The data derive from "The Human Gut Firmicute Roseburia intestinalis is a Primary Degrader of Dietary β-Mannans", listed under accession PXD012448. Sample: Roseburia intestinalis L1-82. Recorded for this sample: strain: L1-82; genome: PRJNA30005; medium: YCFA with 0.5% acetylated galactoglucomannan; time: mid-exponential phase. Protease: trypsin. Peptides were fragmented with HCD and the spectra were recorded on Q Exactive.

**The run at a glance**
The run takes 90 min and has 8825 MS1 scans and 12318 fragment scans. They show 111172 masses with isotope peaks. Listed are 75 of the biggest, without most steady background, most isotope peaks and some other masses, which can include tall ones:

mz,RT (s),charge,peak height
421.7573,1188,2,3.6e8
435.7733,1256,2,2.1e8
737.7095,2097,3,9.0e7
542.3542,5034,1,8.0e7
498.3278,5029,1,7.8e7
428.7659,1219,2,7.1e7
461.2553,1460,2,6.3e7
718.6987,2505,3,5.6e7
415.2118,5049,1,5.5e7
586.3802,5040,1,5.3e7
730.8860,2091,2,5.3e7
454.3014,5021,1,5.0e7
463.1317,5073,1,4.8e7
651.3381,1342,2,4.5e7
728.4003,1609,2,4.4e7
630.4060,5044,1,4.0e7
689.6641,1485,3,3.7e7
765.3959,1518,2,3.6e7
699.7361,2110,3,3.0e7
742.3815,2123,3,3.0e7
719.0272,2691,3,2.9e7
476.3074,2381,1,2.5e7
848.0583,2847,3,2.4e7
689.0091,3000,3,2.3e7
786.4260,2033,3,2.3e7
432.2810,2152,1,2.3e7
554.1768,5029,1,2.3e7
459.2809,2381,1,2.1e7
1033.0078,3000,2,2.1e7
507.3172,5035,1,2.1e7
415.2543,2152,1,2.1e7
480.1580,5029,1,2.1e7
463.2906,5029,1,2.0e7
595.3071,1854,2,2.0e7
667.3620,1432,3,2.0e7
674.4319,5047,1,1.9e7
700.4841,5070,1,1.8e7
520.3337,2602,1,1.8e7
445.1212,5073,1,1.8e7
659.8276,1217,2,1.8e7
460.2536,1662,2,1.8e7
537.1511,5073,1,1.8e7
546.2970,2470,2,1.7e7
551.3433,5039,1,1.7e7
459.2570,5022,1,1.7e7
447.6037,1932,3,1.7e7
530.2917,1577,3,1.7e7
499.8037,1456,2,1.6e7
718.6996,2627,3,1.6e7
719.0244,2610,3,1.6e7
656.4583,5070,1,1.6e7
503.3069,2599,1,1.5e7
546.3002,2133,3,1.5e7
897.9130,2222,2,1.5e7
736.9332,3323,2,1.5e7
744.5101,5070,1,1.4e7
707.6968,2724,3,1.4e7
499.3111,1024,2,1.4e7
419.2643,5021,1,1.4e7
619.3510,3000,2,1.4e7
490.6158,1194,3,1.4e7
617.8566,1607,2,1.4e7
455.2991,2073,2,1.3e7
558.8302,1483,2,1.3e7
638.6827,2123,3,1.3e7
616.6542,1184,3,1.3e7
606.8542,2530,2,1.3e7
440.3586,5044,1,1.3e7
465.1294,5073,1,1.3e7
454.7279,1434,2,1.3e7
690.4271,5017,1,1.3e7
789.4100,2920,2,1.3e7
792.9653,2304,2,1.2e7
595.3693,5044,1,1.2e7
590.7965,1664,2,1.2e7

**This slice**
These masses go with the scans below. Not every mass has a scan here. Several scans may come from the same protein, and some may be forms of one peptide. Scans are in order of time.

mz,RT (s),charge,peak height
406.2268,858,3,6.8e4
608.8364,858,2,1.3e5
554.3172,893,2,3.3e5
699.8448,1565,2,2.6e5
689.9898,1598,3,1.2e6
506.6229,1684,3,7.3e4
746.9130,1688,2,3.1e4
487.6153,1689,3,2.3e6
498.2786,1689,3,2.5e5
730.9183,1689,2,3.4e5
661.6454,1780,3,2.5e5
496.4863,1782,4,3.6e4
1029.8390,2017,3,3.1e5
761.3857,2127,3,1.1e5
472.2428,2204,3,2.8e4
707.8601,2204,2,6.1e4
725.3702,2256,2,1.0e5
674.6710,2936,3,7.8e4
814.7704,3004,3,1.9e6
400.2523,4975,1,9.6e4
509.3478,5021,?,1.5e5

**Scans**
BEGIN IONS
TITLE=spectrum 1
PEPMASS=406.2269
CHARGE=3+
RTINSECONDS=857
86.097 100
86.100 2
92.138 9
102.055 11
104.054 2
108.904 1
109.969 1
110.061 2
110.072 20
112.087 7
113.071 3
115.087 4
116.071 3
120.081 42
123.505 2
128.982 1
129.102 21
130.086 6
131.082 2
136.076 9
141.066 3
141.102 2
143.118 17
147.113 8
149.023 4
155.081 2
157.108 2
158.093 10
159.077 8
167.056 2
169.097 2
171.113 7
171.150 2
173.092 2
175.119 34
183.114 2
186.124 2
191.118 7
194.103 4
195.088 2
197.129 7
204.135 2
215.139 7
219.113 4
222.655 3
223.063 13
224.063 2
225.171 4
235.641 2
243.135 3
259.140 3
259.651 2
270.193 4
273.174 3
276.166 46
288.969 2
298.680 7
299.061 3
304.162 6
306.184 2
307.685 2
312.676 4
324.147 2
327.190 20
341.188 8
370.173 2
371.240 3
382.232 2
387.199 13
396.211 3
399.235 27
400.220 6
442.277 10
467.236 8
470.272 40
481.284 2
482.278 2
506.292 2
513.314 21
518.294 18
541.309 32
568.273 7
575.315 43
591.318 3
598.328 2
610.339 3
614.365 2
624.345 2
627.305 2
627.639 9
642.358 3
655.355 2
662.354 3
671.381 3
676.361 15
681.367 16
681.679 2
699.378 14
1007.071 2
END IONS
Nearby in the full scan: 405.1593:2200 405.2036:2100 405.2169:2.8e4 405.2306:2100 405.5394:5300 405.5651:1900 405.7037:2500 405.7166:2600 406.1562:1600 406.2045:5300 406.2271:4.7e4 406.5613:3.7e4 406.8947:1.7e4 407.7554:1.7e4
Likeliest peptide: RIEAATGIETR (near certain, 99%)
Source protein: ATP-dependent 6-phosphofructokinase (pfkA, C7G6D2)
Annotation: {"immonium L/I": 86.097, "immonium E": 102.055, "immonium R-NH3": 112.087, "internal TG-CO": 131.082, "internal TG-H2O": 141.066, "internal GI-CO": 143.118, "internal AT-H2O": 155.081, "y(1)-H2O": 157.108, "y(1)-NH3": 158.093, "internal TG": 159.077, "internal GI": 171.113, "internal AT": 173.092, "y(1)": 175.119, "b(3)-H2O++": 191.118, "y(3)-H2O++": 194.103, "internal IE-CO": 215.139, "b(4)++": 235.641, "internal IE": 243.135, "y(2)-NH3": 259.140, "y(4)++": 259.651, "b(2)": 270.193, "y(2)": 276.166, "b(6)-H2O++": 312.676, "b(7)-H2O++": 341.188, "a(3)": 371.240, "y(3)-H2O": 387.199, "b(3)": 399.235, "precursor-H2O+++": 400.220, "a(4)": 442.277, "b(4)": 470.272, "a(5)": 513.314, "y(4)": 518.294, "b(5)": 541.309, "y(5)": 575.315, "a(6)": 614.365, "b(6)-H2O": 624.345, "b(6)": 642.358, "a(7)": 671.381, "y(6)": 676.361, "b(7)-H2O": 681.367, "b(7)": 699.378}

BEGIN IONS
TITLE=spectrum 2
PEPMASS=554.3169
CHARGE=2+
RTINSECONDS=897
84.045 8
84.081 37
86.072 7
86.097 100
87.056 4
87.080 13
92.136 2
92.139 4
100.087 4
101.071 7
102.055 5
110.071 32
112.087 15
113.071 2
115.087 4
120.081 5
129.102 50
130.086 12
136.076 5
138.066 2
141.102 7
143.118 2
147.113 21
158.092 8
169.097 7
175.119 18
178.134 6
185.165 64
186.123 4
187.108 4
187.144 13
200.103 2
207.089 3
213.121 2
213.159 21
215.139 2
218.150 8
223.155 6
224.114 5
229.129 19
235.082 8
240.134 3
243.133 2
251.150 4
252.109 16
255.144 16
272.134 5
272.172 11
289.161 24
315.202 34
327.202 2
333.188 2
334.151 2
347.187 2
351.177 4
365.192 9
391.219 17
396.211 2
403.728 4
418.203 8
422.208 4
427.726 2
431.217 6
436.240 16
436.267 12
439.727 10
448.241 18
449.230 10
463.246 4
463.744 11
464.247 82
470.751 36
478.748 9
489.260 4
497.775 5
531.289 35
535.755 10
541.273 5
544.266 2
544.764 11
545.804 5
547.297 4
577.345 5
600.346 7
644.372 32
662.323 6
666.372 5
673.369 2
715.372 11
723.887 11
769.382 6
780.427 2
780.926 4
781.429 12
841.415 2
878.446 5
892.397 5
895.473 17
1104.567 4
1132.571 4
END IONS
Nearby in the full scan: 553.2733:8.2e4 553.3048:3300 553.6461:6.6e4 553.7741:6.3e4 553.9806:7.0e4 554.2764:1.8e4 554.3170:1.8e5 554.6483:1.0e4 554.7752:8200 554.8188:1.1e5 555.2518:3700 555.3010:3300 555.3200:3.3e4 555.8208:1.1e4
Likeliest peptide: LVNHIIENR (near certain, 99%)
Source protein: ATP-dependent 6-phosphofructokinase (pfkA, C7G6D2)
Annotation: {"immonium E-H2O": 84.045, "immonium L/I": 86.097, "immonium N": 87.056, "immonium E": 102.055, "immonium H": 110.071, "immonium R-NH3": 112.087, "y(1)-NH3": 158.092, "y(1)": 175.119, "a(2)": 185.165, "b(2)": 213.159, "y(2)-NH3": 272.134, "y(2)": 289.161, "b(3)": 327.202, "internal VNH": 351.177, "internal NHI": 365.192, "y(6)++": 391.219, "y(3)": 418.203, "y(7)-NH3++": 439.727, "y(7)++": 448.241, "y(8)-NH3++": 489.260, "y(8)++": 497.775, "y(4)": 531.289, "precursor-NH3++": 545.804, "b(5)": 577.345, "y(5)": 644.372, "y(6)": 781.429, "y(7)-NH3": 878.446, "y(7)": 895.473}

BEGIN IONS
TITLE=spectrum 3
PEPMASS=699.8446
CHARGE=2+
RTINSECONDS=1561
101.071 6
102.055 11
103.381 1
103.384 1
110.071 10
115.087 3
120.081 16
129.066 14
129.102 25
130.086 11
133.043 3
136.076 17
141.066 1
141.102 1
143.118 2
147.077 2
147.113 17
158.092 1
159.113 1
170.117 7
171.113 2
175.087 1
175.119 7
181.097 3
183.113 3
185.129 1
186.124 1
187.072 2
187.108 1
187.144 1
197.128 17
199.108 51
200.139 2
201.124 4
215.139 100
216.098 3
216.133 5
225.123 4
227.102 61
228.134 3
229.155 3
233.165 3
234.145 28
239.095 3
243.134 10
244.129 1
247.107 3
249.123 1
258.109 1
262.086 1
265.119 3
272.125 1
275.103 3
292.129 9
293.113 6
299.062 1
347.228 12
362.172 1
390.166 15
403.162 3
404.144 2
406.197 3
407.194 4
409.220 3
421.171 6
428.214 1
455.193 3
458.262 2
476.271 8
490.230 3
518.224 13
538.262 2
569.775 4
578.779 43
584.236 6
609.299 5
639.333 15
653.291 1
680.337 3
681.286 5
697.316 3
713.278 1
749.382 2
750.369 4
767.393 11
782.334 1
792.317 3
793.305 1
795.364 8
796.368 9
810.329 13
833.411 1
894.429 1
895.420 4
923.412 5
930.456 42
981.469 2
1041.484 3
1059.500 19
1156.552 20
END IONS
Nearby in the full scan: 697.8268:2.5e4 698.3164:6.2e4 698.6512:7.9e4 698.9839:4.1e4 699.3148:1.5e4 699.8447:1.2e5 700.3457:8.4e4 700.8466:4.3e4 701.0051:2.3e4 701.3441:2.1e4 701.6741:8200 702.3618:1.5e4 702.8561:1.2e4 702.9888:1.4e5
Likeliest peptide: EIPEYQYEISK (near certain, 99%)
Source protein: ATP-dependent 6-phosphofructokinase (pfkA, C7G6D2)
Annotation: {"immonium Q": 101.071, "a(1)": 102.055, "y(1)-H2O": 129.102, "y(1)-NH3": 130.086, "immonium Y": 136.076, "y(1)": 147.113, "internal IS-H2O": 183.113, "internal PE-CO": 199.108, "internal IS": 201.124, "a(2)": 215.139, "y(2)-H2O": 216.133, "b(2)-H2O": 225.123, "internal PE": 227.102, "y(2)": 234.145, "b(2)": 243.134, "internal EY-CO": 265.119, "internal EY-H2O": 275.103, "internal YQ": 292.129, "internal EY": 293.113, "y(3)": 347.228, "internal PEY": 390.166, "internal EYQ-H2O": 403.162, "internal YEI": 406.197, "internal EYQ": 421.171, "internal YQY": 455.193, "y(4)-H2O": 458.262, "y(4)": 476.271, "internal PEYQ": 518.224, "y(9)-H2O++": 569.775, "y(9)++": 578.779, "internal EYQY": 584.236, "y(5)": 639.333, "internal PEYQY": 681.286, "y(6)-H2O": 749.382, "y(6)-NH3": 750.369, "y(6)": 767.393, "internal PEYQYE": 810.329, "a(7)": 895.420, "b(7)": 923.412, "y(7)": 930.456, "y(8)-H2O": 1041.484, "y(8)": 1059.500, "y(9)": 1156.552}
Probable co-eluting peptide: AKEM[Oxidation]IFTC[Carbamidomethyl]DSVDAAEAYR, charge 3, m/z 698.31; its peaks: y(1) 175.119, b(2) 200.139, y(3) 409.220, y(4) 538.262, y(5) 609.299, y(6) 680.337, y(7) 795.364, y(8) 894.429, y(9) 981.469

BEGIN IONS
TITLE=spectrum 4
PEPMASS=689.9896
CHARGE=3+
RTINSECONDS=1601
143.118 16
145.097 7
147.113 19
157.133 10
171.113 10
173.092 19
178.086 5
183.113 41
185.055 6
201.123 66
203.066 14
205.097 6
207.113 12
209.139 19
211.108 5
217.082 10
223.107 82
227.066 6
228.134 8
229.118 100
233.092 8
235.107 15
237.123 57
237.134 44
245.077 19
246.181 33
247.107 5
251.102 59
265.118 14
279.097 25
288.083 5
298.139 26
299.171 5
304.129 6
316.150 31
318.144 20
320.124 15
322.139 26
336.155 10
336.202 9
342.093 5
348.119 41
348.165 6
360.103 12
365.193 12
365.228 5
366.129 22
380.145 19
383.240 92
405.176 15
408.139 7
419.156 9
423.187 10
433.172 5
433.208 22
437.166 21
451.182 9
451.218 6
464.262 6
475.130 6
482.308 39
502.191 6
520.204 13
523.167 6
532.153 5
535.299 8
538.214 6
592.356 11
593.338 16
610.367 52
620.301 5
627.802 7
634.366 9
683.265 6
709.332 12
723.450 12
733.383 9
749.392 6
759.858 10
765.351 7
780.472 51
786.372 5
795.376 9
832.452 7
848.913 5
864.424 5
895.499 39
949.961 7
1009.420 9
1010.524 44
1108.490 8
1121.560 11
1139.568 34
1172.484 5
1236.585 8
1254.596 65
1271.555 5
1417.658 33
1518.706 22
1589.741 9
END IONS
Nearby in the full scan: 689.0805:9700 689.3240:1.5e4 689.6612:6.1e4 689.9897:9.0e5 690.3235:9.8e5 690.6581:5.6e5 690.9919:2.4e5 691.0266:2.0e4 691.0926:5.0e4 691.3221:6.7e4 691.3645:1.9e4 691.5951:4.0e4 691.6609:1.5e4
Likeliest peptide: none found
Part of the spectrum fits: INSYATYDEDDGIQVHVK, charge 3, m/z 689.66; its peaks: y(1) 147.113, b(2) 228.134, y(2) 246.181, y(3) 383.240, y(4) 482.308, y(5) 610.367, y(6) 723.450, y(7) 780.472, y(8) 895.499, y(9) 1010.524, y(10) 1139.568, y(11) 1254.596, y(12) 1417.658, y(13) 1518.706, y(14) 1589.741

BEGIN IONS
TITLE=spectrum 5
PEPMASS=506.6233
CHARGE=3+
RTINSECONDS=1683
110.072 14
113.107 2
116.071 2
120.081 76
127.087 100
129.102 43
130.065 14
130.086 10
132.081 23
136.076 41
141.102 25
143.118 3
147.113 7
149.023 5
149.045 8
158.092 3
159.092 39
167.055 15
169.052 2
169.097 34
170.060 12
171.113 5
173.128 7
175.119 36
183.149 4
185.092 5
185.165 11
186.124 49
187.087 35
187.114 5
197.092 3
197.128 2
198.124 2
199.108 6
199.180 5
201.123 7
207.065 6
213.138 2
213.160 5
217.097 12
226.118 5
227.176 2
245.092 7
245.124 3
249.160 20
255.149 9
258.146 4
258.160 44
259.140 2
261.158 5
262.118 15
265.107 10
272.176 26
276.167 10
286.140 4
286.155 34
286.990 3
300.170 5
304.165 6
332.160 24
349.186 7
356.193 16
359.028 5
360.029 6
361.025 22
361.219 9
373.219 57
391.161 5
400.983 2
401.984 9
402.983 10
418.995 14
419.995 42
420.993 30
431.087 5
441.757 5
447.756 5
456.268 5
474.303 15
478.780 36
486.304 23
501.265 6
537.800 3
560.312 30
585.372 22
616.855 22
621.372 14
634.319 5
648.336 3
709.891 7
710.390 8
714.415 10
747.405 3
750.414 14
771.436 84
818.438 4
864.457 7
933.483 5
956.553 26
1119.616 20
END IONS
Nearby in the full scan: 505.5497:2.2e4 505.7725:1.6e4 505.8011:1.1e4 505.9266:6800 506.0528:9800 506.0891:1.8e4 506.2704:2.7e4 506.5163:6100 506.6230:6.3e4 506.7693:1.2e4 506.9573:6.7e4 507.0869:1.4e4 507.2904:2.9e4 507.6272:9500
Likeliest peptide: VWIYK[Carbamidomethyl]GEVLPTR (likely, 75%)
Source protein: Small ribosomal subunit protein uS3 (rpsC, C7GCZ9), if the peptide is right
Annotation: {"immonium Y": 136.076, "y(1)-NH3": 158.092, "immonium W": 159.092, "y(1)": 175.119, "y(3)++": 187.114, "a(2)": 258.160, "y(2)-NH3": 259.140, "y(2)": 276.167, "internal GEV": 286.140, "b(2)": 286.155, "y(3)-NH3": 356.193, "y(3)": 373.219, "y(8)++": 478.780, "y(4)": 486.304, "y(9)++": 560.312, "y(5)": 585.372, "y(10)++": 616.855, "y(11)++": 709.891, "y(11)++ iso1": 710.390, "y(6)": 714.415, "y(7)": 771.436, "b(7)": 933.483, "y(8)": 956.553, "y(9)": 1119.616}

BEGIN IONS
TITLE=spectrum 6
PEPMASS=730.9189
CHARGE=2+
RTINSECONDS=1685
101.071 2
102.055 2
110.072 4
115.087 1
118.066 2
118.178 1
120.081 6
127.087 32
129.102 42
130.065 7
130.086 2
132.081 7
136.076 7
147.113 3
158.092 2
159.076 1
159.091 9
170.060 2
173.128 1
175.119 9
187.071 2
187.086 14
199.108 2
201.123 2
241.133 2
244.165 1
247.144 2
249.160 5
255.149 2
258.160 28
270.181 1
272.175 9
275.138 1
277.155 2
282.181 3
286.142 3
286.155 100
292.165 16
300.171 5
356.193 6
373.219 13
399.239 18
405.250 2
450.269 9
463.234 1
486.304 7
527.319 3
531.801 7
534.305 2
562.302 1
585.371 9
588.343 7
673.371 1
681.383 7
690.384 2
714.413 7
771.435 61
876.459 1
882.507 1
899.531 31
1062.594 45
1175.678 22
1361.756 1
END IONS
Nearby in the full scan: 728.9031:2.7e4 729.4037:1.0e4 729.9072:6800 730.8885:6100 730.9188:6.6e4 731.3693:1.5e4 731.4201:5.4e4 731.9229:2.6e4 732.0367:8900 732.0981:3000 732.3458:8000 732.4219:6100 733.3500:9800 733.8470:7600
Likeliest peptide: VWIYKGEVLPTR (near certain, 99%)
Source protein: Small ribosomal subunit protein uS3 (rpsC, C7GCZ9)
Annotation: {"immonium E": 102.055, "immonium Y": 136.076, "y(1)-NH3": 158.092, "internal GE-CO": 159.076, "immonium W": 159.091, "y(1)": 175.119, "internal GE": 187.071, "internal PT": 199.108, "internal IY-CO": 249.160, "a(2)": 258.160, "internal WI-CO": 272.175, "internal IY": 277.155, "internal GEV": 286.142, "b(2)": 286.155, "internal YK": 292.165, "internal WI": 300.171, "y(3)-NH3": 356.193, "y(3)": 373.219, "b(3)": 399.239, "internal IYK": 405.250, "y(8)++": 450.269, "internal WIY": 463.234, "y(4)": 486.304, "y(9)++": 531.801, "a(4)": 534.305, "b(4)": 562.302, "y(5)": 585.371, "y(10)++": 588.343, "b(5)-NH3": 673.371, "y(11)++": 681.383, "y(6)": 714.413, "y(7)": 771.435, "b(7)": 876.459, "y(8)-NH3": 882.507, "y(8)": 899.531, "y(9)": 1062.594, "y(10)": 1175.678, "y(11)": 1361.756}

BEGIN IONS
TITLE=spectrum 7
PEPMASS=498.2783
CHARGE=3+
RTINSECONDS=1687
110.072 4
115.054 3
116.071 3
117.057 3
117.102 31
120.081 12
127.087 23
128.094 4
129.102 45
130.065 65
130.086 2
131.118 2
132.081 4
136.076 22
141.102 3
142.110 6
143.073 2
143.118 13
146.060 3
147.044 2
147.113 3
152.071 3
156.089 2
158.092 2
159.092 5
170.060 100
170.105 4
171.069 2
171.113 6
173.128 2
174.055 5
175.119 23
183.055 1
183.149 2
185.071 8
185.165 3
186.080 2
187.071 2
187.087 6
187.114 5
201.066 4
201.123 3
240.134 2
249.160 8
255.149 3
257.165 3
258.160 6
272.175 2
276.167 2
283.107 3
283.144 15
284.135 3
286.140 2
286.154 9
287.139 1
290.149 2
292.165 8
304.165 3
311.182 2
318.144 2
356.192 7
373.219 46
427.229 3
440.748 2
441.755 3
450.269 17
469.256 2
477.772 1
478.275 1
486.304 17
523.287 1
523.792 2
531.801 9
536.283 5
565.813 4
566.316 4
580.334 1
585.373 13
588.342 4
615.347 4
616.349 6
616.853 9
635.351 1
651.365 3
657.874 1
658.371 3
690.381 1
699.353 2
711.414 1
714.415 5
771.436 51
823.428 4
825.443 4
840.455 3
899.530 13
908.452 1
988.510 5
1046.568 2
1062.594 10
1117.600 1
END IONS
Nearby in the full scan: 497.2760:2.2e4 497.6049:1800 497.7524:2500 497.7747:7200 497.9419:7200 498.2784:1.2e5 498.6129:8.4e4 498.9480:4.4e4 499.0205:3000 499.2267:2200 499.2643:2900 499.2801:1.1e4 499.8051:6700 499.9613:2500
Against scan 6, the neutral mass is about 31.99 Da heavier. Shared peaks include that scan's y(5), y(6), y(7), y(8), y(8)++, y(9), y(9)++ and y(10)++. Shifted by that mass: scan 6's b(2) to 318.144, b(7) to 908.452.
Likeliest peptide: VW[Dioxidation]IYKGEVLPTR (very likely, 90%)
Source protein: Small ribosomal subunit protein uS3 (rpsC, C7GCZ9)
Annotation: {"immonium Y": 136.076, "y(1)-NH3": 158.092, "immonium W": 159.092, "y(1)": 175.119, "y(3)++": 187.114, "y(2)-H2O": 258.160, "y(2)": 276.167, "internal GEV": 286.140, "a(2)": 290.149, "b(2)": 318.144, "y(3)-NH3": 356.192, "y(3)": 373.219, "y(8)-NH3++": 441.755, "y(8)++": 450.269, "y(4)": 486.304, "y(9)-NH3++": 523.287, "y(9)++": 531.801, "y(5)": 585.373, "y(10)++": 588.342, "y(6)": 714.415, "y(7)": 771.436, "y(8)": 899.530, "b(7)": 908.452, "y(9)": 1062.594}

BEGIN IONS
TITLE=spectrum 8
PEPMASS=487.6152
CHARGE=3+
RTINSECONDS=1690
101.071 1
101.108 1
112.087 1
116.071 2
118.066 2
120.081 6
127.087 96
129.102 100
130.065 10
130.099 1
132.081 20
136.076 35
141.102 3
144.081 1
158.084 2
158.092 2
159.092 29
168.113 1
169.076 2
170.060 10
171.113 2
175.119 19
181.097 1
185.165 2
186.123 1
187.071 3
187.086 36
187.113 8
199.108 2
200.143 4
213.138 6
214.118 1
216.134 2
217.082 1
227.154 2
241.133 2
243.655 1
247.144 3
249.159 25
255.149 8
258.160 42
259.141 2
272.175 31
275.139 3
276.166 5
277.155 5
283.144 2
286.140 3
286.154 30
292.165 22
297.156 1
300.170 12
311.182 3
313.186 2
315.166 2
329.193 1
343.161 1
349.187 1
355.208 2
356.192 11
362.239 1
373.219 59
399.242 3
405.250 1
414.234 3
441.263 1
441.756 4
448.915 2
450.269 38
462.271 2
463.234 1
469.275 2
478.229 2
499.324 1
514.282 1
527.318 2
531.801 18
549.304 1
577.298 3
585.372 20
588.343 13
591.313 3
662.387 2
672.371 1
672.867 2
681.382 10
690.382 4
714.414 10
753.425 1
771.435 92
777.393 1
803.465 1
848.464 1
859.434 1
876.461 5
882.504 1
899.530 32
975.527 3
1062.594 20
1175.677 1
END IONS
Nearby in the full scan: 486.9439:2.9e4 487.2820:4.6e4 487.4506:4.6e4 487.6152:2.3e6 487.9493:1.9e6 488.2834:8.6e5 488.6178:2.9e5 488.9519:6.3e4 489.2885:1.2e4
Same neutral mass as scan 6, in a different charge state and at about the same time. The peaks in common include that scan's y(7), y(8), y(8)++, y(9), y(9)++, y(10), y(10)++ and y(11)++.
Likeliest peptide: VWIYKGEVLPTR (near certain, 99%)
Source protein: Small ribosomal subunit protein uS3 (rpsC, C7GCZ9)
Annotation: {"immonium K": 101.108, "immonium R-NH3": 112.087, "immonium Y": 136.076, "y(1)-NH3": 158.092, "immonium W": 159.092, "internal PT-CO": 171.113, "y(1)": 175.119, "internal PT-H2O": 181.097, "internal KG": 186.123, "internal GE": 187.071, "y(3)++": 187.113, "internal PT": 199.108, "y(4)++": 243.655, "internal IY-CO": 249.159, "a(2)": 258.160, "y(2)-NH3": 259.141, "internal WI-CO": 272.175, "y(2)": 276.166, "internal IY": 277.155, "internal GEV": 286.140, "b(2)": 286.154, "internal YK": 292.165, "internal KGE-H2O": 297.156, "internal WI": 300.170, "internal KGE": 315.166, "internal YKG": 349.187, "y(3)-H2O": 355.208, "y(3)-NH3": 356.192, "y(3)": 373.219, "b(3)": 399.242, "internal IYK": 405.250, "internal KGEV": 414.234, "y(8)-H2O++": 441.263, "y(8)-NH3++": 441.756, "y(8)++": 450.269, "internal IYKG": 462.271, "internal WIY": 463.234, "y(4)-NH3": 469.275, "internal YKGE": 478.229, "y(9)++": 531.801, "y(5)": 585.372, "y(10)++": 588.343, "y(11)-H2O++": 672.371, "y(11)-NH3++": 672.867, "y(11)++": 681.382, "y(6)": 714.414, "y(7)-H2O": 753.425, "y(7)": 771.435, "a(7)": 848.464, "b(7)-NH3": 859.434, "b(7)": 876.461, "y(8)-NH3": 882.504, "y(8)": 899.530, "b(8)": 975.527, "y(9)": 1062.594, "y(10)": 1175.677}

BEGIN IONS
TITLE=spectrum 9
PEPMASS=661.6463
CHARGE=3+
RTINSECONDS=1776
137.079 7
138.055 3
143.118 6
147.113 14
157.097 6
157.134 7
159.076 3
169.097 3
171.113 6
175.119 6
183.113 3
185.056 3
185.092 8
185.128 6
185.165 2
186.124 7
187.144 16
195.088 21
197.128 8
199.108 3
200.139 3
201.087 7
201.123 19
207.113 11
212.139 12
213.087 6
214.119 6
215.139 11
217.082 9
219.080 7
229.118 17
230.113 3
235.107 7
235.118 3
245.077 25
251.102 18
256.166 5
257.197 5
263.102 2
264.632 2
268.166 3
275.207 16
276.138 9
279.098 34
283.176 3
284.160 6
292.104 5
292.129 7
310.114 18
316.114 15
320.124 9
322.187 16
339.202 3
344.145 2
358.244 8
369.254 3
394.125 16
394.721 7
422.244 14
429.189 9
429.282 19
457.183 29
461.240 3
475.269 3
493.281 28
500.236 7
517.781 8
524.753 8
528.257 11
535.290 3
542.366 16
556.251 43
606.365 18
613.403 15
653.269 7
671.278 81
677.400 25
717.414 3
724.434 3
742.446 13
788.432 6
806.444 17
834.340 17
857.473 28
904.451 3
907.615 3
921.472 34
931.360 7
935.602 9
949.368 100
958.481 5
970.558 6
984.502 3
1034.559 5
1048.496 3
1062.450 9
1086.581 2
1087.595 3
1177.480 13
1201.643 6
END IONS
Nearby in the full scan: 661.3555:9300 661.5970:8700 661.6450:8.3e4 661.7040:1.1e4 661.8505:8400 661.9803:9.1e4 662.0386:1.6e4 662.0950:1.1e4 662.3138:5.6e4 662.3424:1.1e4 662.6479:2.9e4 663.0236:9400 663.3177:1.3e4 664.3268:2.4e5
Likeliest peptide: HGDFVDYDIDEALAM[Oxidation]KK (near certain, 99%)
Source protein: ATP-dependent 6-phosphofructokinase (pfkA, C7G6D2)
Annotation: {"y(1)": 147.113, "internal AL-CO": 157.134, "internal AL": 185.128, "b(2)": 195.088, "internal EA": 201.087, "internal DI-CO": 201.123, "internal DE-CO": 217.082, "internal AM[Oxidation]": 219.080, "internal DI": 229.118, "internal DF-CO": 235.107, "internal DE": 245.077, "internal DY-CO": 251.102, "internal ALA": 256.166, "y(2)-H2O": 257.197, "internal DF": 263.102, "y(2)": 275.207, "internal M[Oxidation]K": 276.138, "internal DY": 279.098, "b(3)-H2O": 292.104, "b(3)": 310.114, "internal DEA": 316.114, "internal GDF": 320.124, "y(6)++": 339.202, "internal DID": 344.145, "y(3)-CH4SO": 358.244, "internal DYD": 394.125, "y(7)-H2O++": 394.721, "y(3)": 422.244, "a(4)": 429.189, "y(4)-CH4SO": 429.282, "b(4)": 457.183, "y(8)++": 461.240, "y(4)-H2O": 475.269, "y(4)": 493.281, "y(9)++": 517.781, "a(5)": 528.257, "y(5)-CH4SO": 542.366, "b(5)": 556.251, "y(5)": 606.365, "y(6)-CH4SO": 613.403, "b(6)-H2O": 653.269, "b(6)": 671.278, "y(6)": 677.400, "y(7)-CH4SO": 742.446, "y(7)-H2O": 788.432, "y(7)": 806.444, "b(7)": 834.340, "y(8)-CH4SO": 857.473, "y(8)-NH3": 904.451, "y(8)": 921.472, "b(8)-H2O": 931.360, "b(8)": 949.368, "y(9)-CH4SO": 970.558, "y(9)": 1034.559, "b(9)": 1062.450, "b(10)": 1177.480}

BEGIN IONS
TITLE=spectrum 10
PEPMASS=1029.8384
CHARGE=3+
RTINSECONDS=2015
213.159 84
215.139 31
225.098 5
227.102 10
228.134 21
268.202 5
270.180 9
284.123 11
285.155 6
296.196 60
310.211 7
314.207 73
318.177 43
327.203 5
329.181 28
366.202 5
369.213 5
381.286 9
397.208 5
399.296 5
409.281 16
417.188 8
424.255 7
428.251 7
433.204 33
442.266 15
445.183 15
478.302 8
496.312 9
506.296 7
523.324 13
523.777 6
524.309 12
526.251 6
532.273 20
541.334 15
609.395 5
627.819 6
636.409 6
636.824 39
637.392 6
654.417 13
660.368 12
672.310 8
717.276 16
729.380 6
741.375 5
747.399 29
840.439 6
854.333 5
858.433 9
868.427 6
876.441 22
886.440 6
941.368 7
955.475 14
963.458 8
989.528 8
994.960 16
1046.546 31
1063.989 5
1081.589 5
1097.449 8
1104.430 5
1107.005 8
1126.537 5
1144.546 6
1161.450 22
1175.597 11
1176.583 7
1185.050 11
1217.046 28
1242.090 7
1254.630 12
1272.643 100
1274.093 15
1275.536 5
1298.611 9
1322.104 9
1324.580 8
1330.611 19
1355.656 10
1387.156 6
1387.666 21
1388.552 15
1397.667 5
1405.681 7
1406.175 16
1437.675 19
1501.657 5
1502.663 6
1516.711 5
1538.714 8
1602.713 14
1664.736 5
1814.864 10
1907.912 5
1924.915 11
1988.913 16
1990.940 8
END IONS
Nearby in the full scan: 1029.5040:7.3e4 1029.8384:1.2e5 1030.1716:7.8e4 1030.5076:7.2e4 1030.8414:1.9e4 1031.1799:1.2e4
Likeliest peptide: unassigned

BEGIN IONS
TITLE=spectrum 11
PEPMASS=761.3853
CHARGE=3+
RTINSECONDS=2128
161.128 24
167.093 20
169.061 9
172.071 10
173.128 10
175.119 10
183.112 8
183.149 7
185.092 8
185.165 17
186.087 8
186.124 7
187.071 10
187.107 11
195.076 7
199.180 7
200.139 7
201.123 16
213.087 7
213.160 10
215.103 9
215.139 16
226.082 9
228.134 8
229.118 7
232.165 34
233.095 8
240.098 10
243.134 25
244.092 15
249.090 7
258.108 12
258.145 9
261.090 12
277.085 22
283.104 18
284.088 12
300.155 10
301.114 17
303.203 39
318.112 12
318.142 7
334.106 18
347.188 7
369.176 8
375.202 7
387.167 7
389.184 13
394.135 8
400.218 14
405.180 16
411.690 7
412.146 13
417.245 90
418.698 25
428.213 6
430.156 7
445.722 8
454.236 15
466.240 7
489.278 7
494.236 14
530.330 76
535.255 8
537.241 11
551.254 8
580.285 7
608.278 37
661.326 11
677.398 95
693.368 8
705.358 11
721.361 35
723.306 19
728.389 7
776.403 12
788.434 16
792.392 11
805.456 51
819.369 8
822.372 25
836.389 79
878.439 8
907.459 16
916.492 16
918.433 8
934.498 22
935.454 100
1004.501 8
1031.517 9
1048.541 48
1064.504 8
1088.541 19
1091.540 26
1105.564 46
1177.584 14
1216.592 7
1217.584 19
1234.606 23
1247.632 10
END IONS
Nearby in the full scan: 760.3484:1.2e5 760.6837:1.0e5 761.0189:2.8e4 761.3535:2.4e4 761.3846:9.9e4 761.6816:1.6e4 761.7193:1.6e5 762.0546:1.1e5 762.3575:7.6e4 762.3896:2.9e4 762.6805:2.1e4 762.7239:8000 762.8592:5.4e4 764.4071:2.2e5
Likeliest peptide: none found
Part of the spectrum fits: M[Oxidation]EGVSDIAGIDAAMK, charge 2, m/z 762.36; its peaks: b(2) 277.085, b(3) 334.106, y(5) 535.255, y(7) 705.358, y(10) 1004.501, y(11) 1091.540, y(13) 1247.632

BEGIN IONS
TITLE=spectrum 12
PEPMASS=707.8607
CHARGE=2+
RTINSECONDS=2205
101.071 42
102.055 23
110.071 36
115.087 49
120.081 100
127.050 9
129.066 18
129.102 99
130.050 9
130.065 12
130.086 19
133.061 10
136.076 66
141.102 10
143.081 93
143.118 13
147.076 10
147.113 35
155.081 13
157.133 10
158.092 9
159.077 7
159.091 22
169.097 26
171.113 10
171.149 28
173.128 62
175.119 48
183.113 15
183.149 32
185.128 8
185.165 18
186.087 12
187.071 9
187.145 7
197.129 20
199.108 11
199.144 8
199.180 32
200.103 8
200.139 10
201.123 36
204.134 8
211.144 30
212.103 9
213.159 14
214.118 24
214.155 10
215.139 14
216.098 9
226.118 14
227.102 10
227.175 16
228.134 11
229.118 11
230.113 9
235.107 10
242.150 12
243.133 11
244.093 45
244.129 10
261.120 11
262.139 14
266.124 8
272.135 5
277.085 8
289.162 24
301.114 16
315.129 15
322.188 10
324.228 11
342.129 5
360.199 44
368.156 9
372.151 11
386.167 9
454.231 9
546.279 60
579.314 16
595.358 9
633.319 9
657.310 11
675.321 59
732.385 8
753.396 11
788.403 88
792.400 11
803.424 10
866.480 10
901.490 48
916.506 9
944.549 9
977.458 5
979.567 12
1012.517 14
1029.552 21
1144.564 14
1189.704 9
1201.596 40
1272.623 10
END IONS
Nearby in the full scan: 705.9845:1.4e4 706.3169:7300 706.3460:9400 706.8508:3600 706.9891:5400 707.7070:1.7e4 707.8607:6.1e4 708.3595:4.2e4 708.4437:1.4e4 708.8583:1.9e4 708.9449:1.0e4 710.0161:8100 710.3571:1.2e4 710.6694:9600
Likeliest peptide: AAAGDQLLEWANR (near certain, 99%)
Source protein: Signal recognition particle receptor FtsY (ftsY, C7GEW1)
Annotation: {"immonium Q": 101.071, "immonium E": 102.055, "a(2)": 115.087, "b(2)": 143.081, "y(1)-NH3": 158.092, "immonium W": 159.091, "y(1)": 175.119, "internal AAG": 200.103, "b(3)": 214.118, "internal AGD": 244.093, "y(2)-NH3": 272.135, "y(2)": 289.162, "internal GDQ": 301.114, "internal AAGD": 315.129, "y(3)": 360.199, "b(5)-H2O": 368.156, "internal AGDQ": 372.151, "b(5)": 386.167, "y(4)": 546.279, "y(5)-H2O": 657.310, "y(5)": 675.321, "y(6)": 788.403, "y(7)": 901.490, "y(8)-NH3": 1012.517, "y(8)": 1029.552, "y(9)": 1144.564, "y(10)": 1201.596, "y(11)": 1272.623}
Probable co-eluting peptide: EAGEKVTFDQVLAVSDNGIK, charge 3, m/z 707.37; its peaks: y(1) 147.113, y(6) 633.319, y(7) 732.385, y(8) 803.424, y(9) 916.506, b(9) 977.458

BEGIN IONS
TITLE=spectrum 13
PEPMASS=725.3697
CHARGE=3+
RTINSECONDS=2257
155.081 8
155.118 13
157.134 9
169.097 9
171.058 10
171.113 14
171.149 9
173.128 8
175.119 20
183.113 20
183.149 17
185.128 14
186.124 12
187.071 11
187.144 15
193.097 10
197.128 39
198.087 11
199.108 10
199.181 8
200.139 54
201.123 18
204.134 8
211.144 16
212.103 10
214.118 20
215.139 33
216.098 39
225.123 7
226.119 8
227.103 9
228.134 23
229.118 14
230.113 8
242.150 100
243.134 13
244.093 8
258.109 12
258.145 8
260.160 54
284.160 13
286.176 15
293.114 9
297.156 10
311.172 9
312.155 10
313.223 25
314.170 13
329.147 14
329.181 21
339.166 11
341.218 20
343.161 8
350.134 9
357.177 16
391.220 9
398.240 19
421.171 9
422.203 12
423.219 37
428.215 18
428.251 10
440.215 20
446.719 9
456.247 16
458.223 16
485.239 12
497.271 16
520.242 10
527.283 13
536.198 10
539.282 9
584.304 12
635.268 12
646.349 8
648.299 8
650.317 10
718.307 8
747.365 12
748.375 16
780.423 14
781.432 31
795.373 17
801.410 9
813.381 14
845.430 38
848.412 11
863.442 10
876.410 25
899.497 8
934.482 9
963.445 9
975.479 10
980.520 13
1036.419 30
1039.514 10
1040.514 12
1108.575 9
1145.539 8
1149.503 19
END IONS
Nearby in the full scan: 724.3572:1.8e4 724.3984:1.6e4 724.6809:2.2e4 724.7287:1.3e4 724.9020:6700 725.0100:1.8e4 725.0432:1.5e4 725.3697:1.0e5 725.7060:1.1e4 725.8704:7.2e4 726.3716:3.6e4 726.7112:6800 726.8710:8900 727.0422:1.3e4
Likeliest peptide: EINTIGVLTSGGDAPGM[Oxidation]NAAIR with an M+1 precursor (very likely, 90%)
Source protein: ATP-dependent 6-phosphofructokinase (pfkA, C7G6D2)
Annotation: {"y(1)": 175.119, "a(2)": 215.139, "b(2)-H2O": 225.123, "b(2)": 243.134, "a(3)": 329.181, "b(3)-H2O": 339.166, "b(3)": 357.177, "y(8)-CH4SO++": 391.220, "y(8)++": 423.219, "b(4)-H2O": 440.215, "b(4)": 458.223, "y(7)": 748.375, "y(8)-CH4SO": 781.432, "y(8)": 845.430, "y(12)": 1145.539}

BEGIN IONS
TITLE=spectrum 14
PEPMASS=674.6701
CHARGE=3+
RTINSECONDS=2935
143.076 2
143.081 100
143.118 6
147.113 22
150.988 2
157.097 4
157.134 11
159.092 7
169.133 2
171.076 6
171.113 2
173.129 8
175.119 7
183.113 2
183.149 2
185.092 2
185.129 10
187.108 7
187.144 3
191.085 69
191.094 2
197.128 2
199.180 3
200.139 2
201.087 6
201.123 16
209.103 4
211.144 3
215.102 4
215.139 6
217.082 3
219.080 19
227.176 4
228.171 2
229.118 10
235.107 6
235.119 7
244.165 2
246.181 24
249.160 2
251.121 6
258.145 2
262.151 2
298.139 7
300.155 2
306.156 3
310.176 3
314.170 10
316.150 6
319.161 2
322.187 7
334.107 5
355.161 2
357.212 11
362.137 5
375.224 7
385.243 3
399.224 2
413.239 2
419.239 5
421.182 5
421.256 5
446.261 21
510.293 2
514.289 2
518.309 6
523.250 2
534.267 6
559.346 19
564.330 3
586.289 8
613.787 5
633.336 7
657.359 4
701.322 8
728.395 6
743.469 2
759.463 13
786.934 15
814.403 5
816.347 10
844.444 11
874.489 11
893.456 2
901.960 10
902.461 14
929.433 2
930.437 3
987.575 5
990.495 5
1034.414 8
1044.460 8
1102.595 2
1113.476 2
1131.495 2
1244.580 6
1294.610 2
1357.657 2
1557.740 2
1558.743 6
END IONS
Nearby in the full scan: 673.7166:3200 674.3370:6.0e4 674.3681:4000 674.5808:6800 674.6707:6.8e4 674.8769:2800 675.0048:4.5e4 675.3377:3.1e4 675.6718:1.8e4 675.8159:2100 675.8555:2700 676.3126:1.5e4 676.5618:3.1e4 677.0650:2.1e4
Likeliest peptide: not identified

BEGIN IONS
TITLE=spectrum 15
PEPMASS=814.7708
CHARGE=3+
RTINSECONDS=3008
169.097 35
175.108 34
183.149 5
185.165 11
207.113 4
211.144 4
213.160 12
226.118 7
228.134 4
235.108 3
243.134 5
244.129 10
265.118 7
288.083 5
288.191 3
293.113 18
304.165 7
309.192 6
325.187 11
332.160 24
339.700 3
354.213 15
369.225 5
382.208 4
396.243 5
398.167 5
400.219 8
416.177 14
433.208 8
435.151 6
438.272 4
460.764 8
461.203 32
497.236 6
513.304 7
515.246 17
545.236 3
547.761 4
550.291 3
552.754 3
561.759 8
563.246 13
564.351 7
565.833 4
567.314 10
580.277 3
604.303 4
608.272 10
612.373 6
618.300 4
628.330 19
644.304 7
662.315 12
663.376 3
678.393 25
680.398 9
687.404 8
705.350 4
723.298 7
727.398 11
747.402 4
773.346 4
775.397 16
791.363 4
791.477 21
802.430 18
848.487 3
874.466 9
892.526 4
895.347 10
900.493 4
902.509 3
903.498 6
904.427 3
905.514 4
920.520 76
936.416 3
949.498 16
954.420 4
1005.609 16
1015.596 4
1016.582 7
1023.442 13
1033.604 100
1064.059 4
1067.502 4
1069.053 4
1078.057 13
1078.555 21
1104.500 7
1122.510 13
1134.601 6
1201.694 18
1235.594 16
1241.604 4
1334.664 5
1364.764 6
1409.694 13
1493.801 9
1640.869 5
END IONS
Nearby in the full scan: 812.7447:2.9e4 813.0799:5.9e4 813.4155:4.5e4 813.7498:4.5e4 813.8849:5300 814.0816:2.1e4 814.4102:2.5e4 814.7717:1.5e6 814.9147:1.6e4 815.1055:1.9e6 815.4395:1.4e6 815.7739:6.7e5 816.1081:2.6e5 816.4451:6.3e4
Likeliest peptide: not identified

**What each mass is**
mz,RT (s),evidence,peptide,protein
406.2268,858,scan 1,RIEAATGIETR,pfkA
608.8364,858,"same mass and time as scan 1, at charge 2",RIEAATGIETR,pfkA
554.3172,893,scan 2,LVNHIIENR,pfkA
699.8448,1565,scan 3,EIPEYQYEISK,pfkA
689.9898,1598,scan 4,no label,-
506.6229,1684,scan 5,VWIYK[Carbamidomethyl]GEVLPTR (uncertain),"rpsC, if the peptide is right"
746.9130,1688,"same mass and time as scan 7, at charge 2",VW[Dioxidation]IYKGEVLPTR,rpsC
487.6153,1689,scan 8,VWIYKGEVLPTR,rpsC
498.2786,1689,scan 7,VW[Dioxidation]IYKGEVLPTR,rpsC
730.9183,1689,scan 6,VWIYKGEVLPTR,rpsC
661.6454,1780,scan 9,HGDFVDYDIDEALAM[Oxidation]KK,pfkA
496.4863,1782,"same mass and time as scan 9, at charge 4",HGDFVDYDIDEALAM[Oxidation]KK,pfkA
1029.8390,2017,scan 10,no label,-
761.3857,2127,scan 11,no label,-
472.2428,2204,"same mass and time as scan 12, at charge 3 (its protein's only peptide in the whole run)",AAAGDQLLEWANR,ftsY (rests on one peptide)
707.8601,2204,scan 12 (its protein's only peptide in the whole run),AAAGDQLLEWANR,ftsY (rests on one peptide)
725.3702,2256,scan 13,EINTIGVLTSGGDAPGM[Oxidation]NAAIR with an M+1 precursor,pfkA
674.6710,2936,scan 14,no label,-
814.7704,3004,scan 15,no label,-
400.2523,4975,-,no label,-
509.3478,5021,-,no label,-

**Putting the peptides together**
- Scans 1, 2, 3, 9 and 13: 5 peptides of ATP-dependent 6-phosphofructokinase (pfkA, C7G6D2). These scans cover residues 4-25, 206-214, 238-248 and 293-320 of its 324 residues.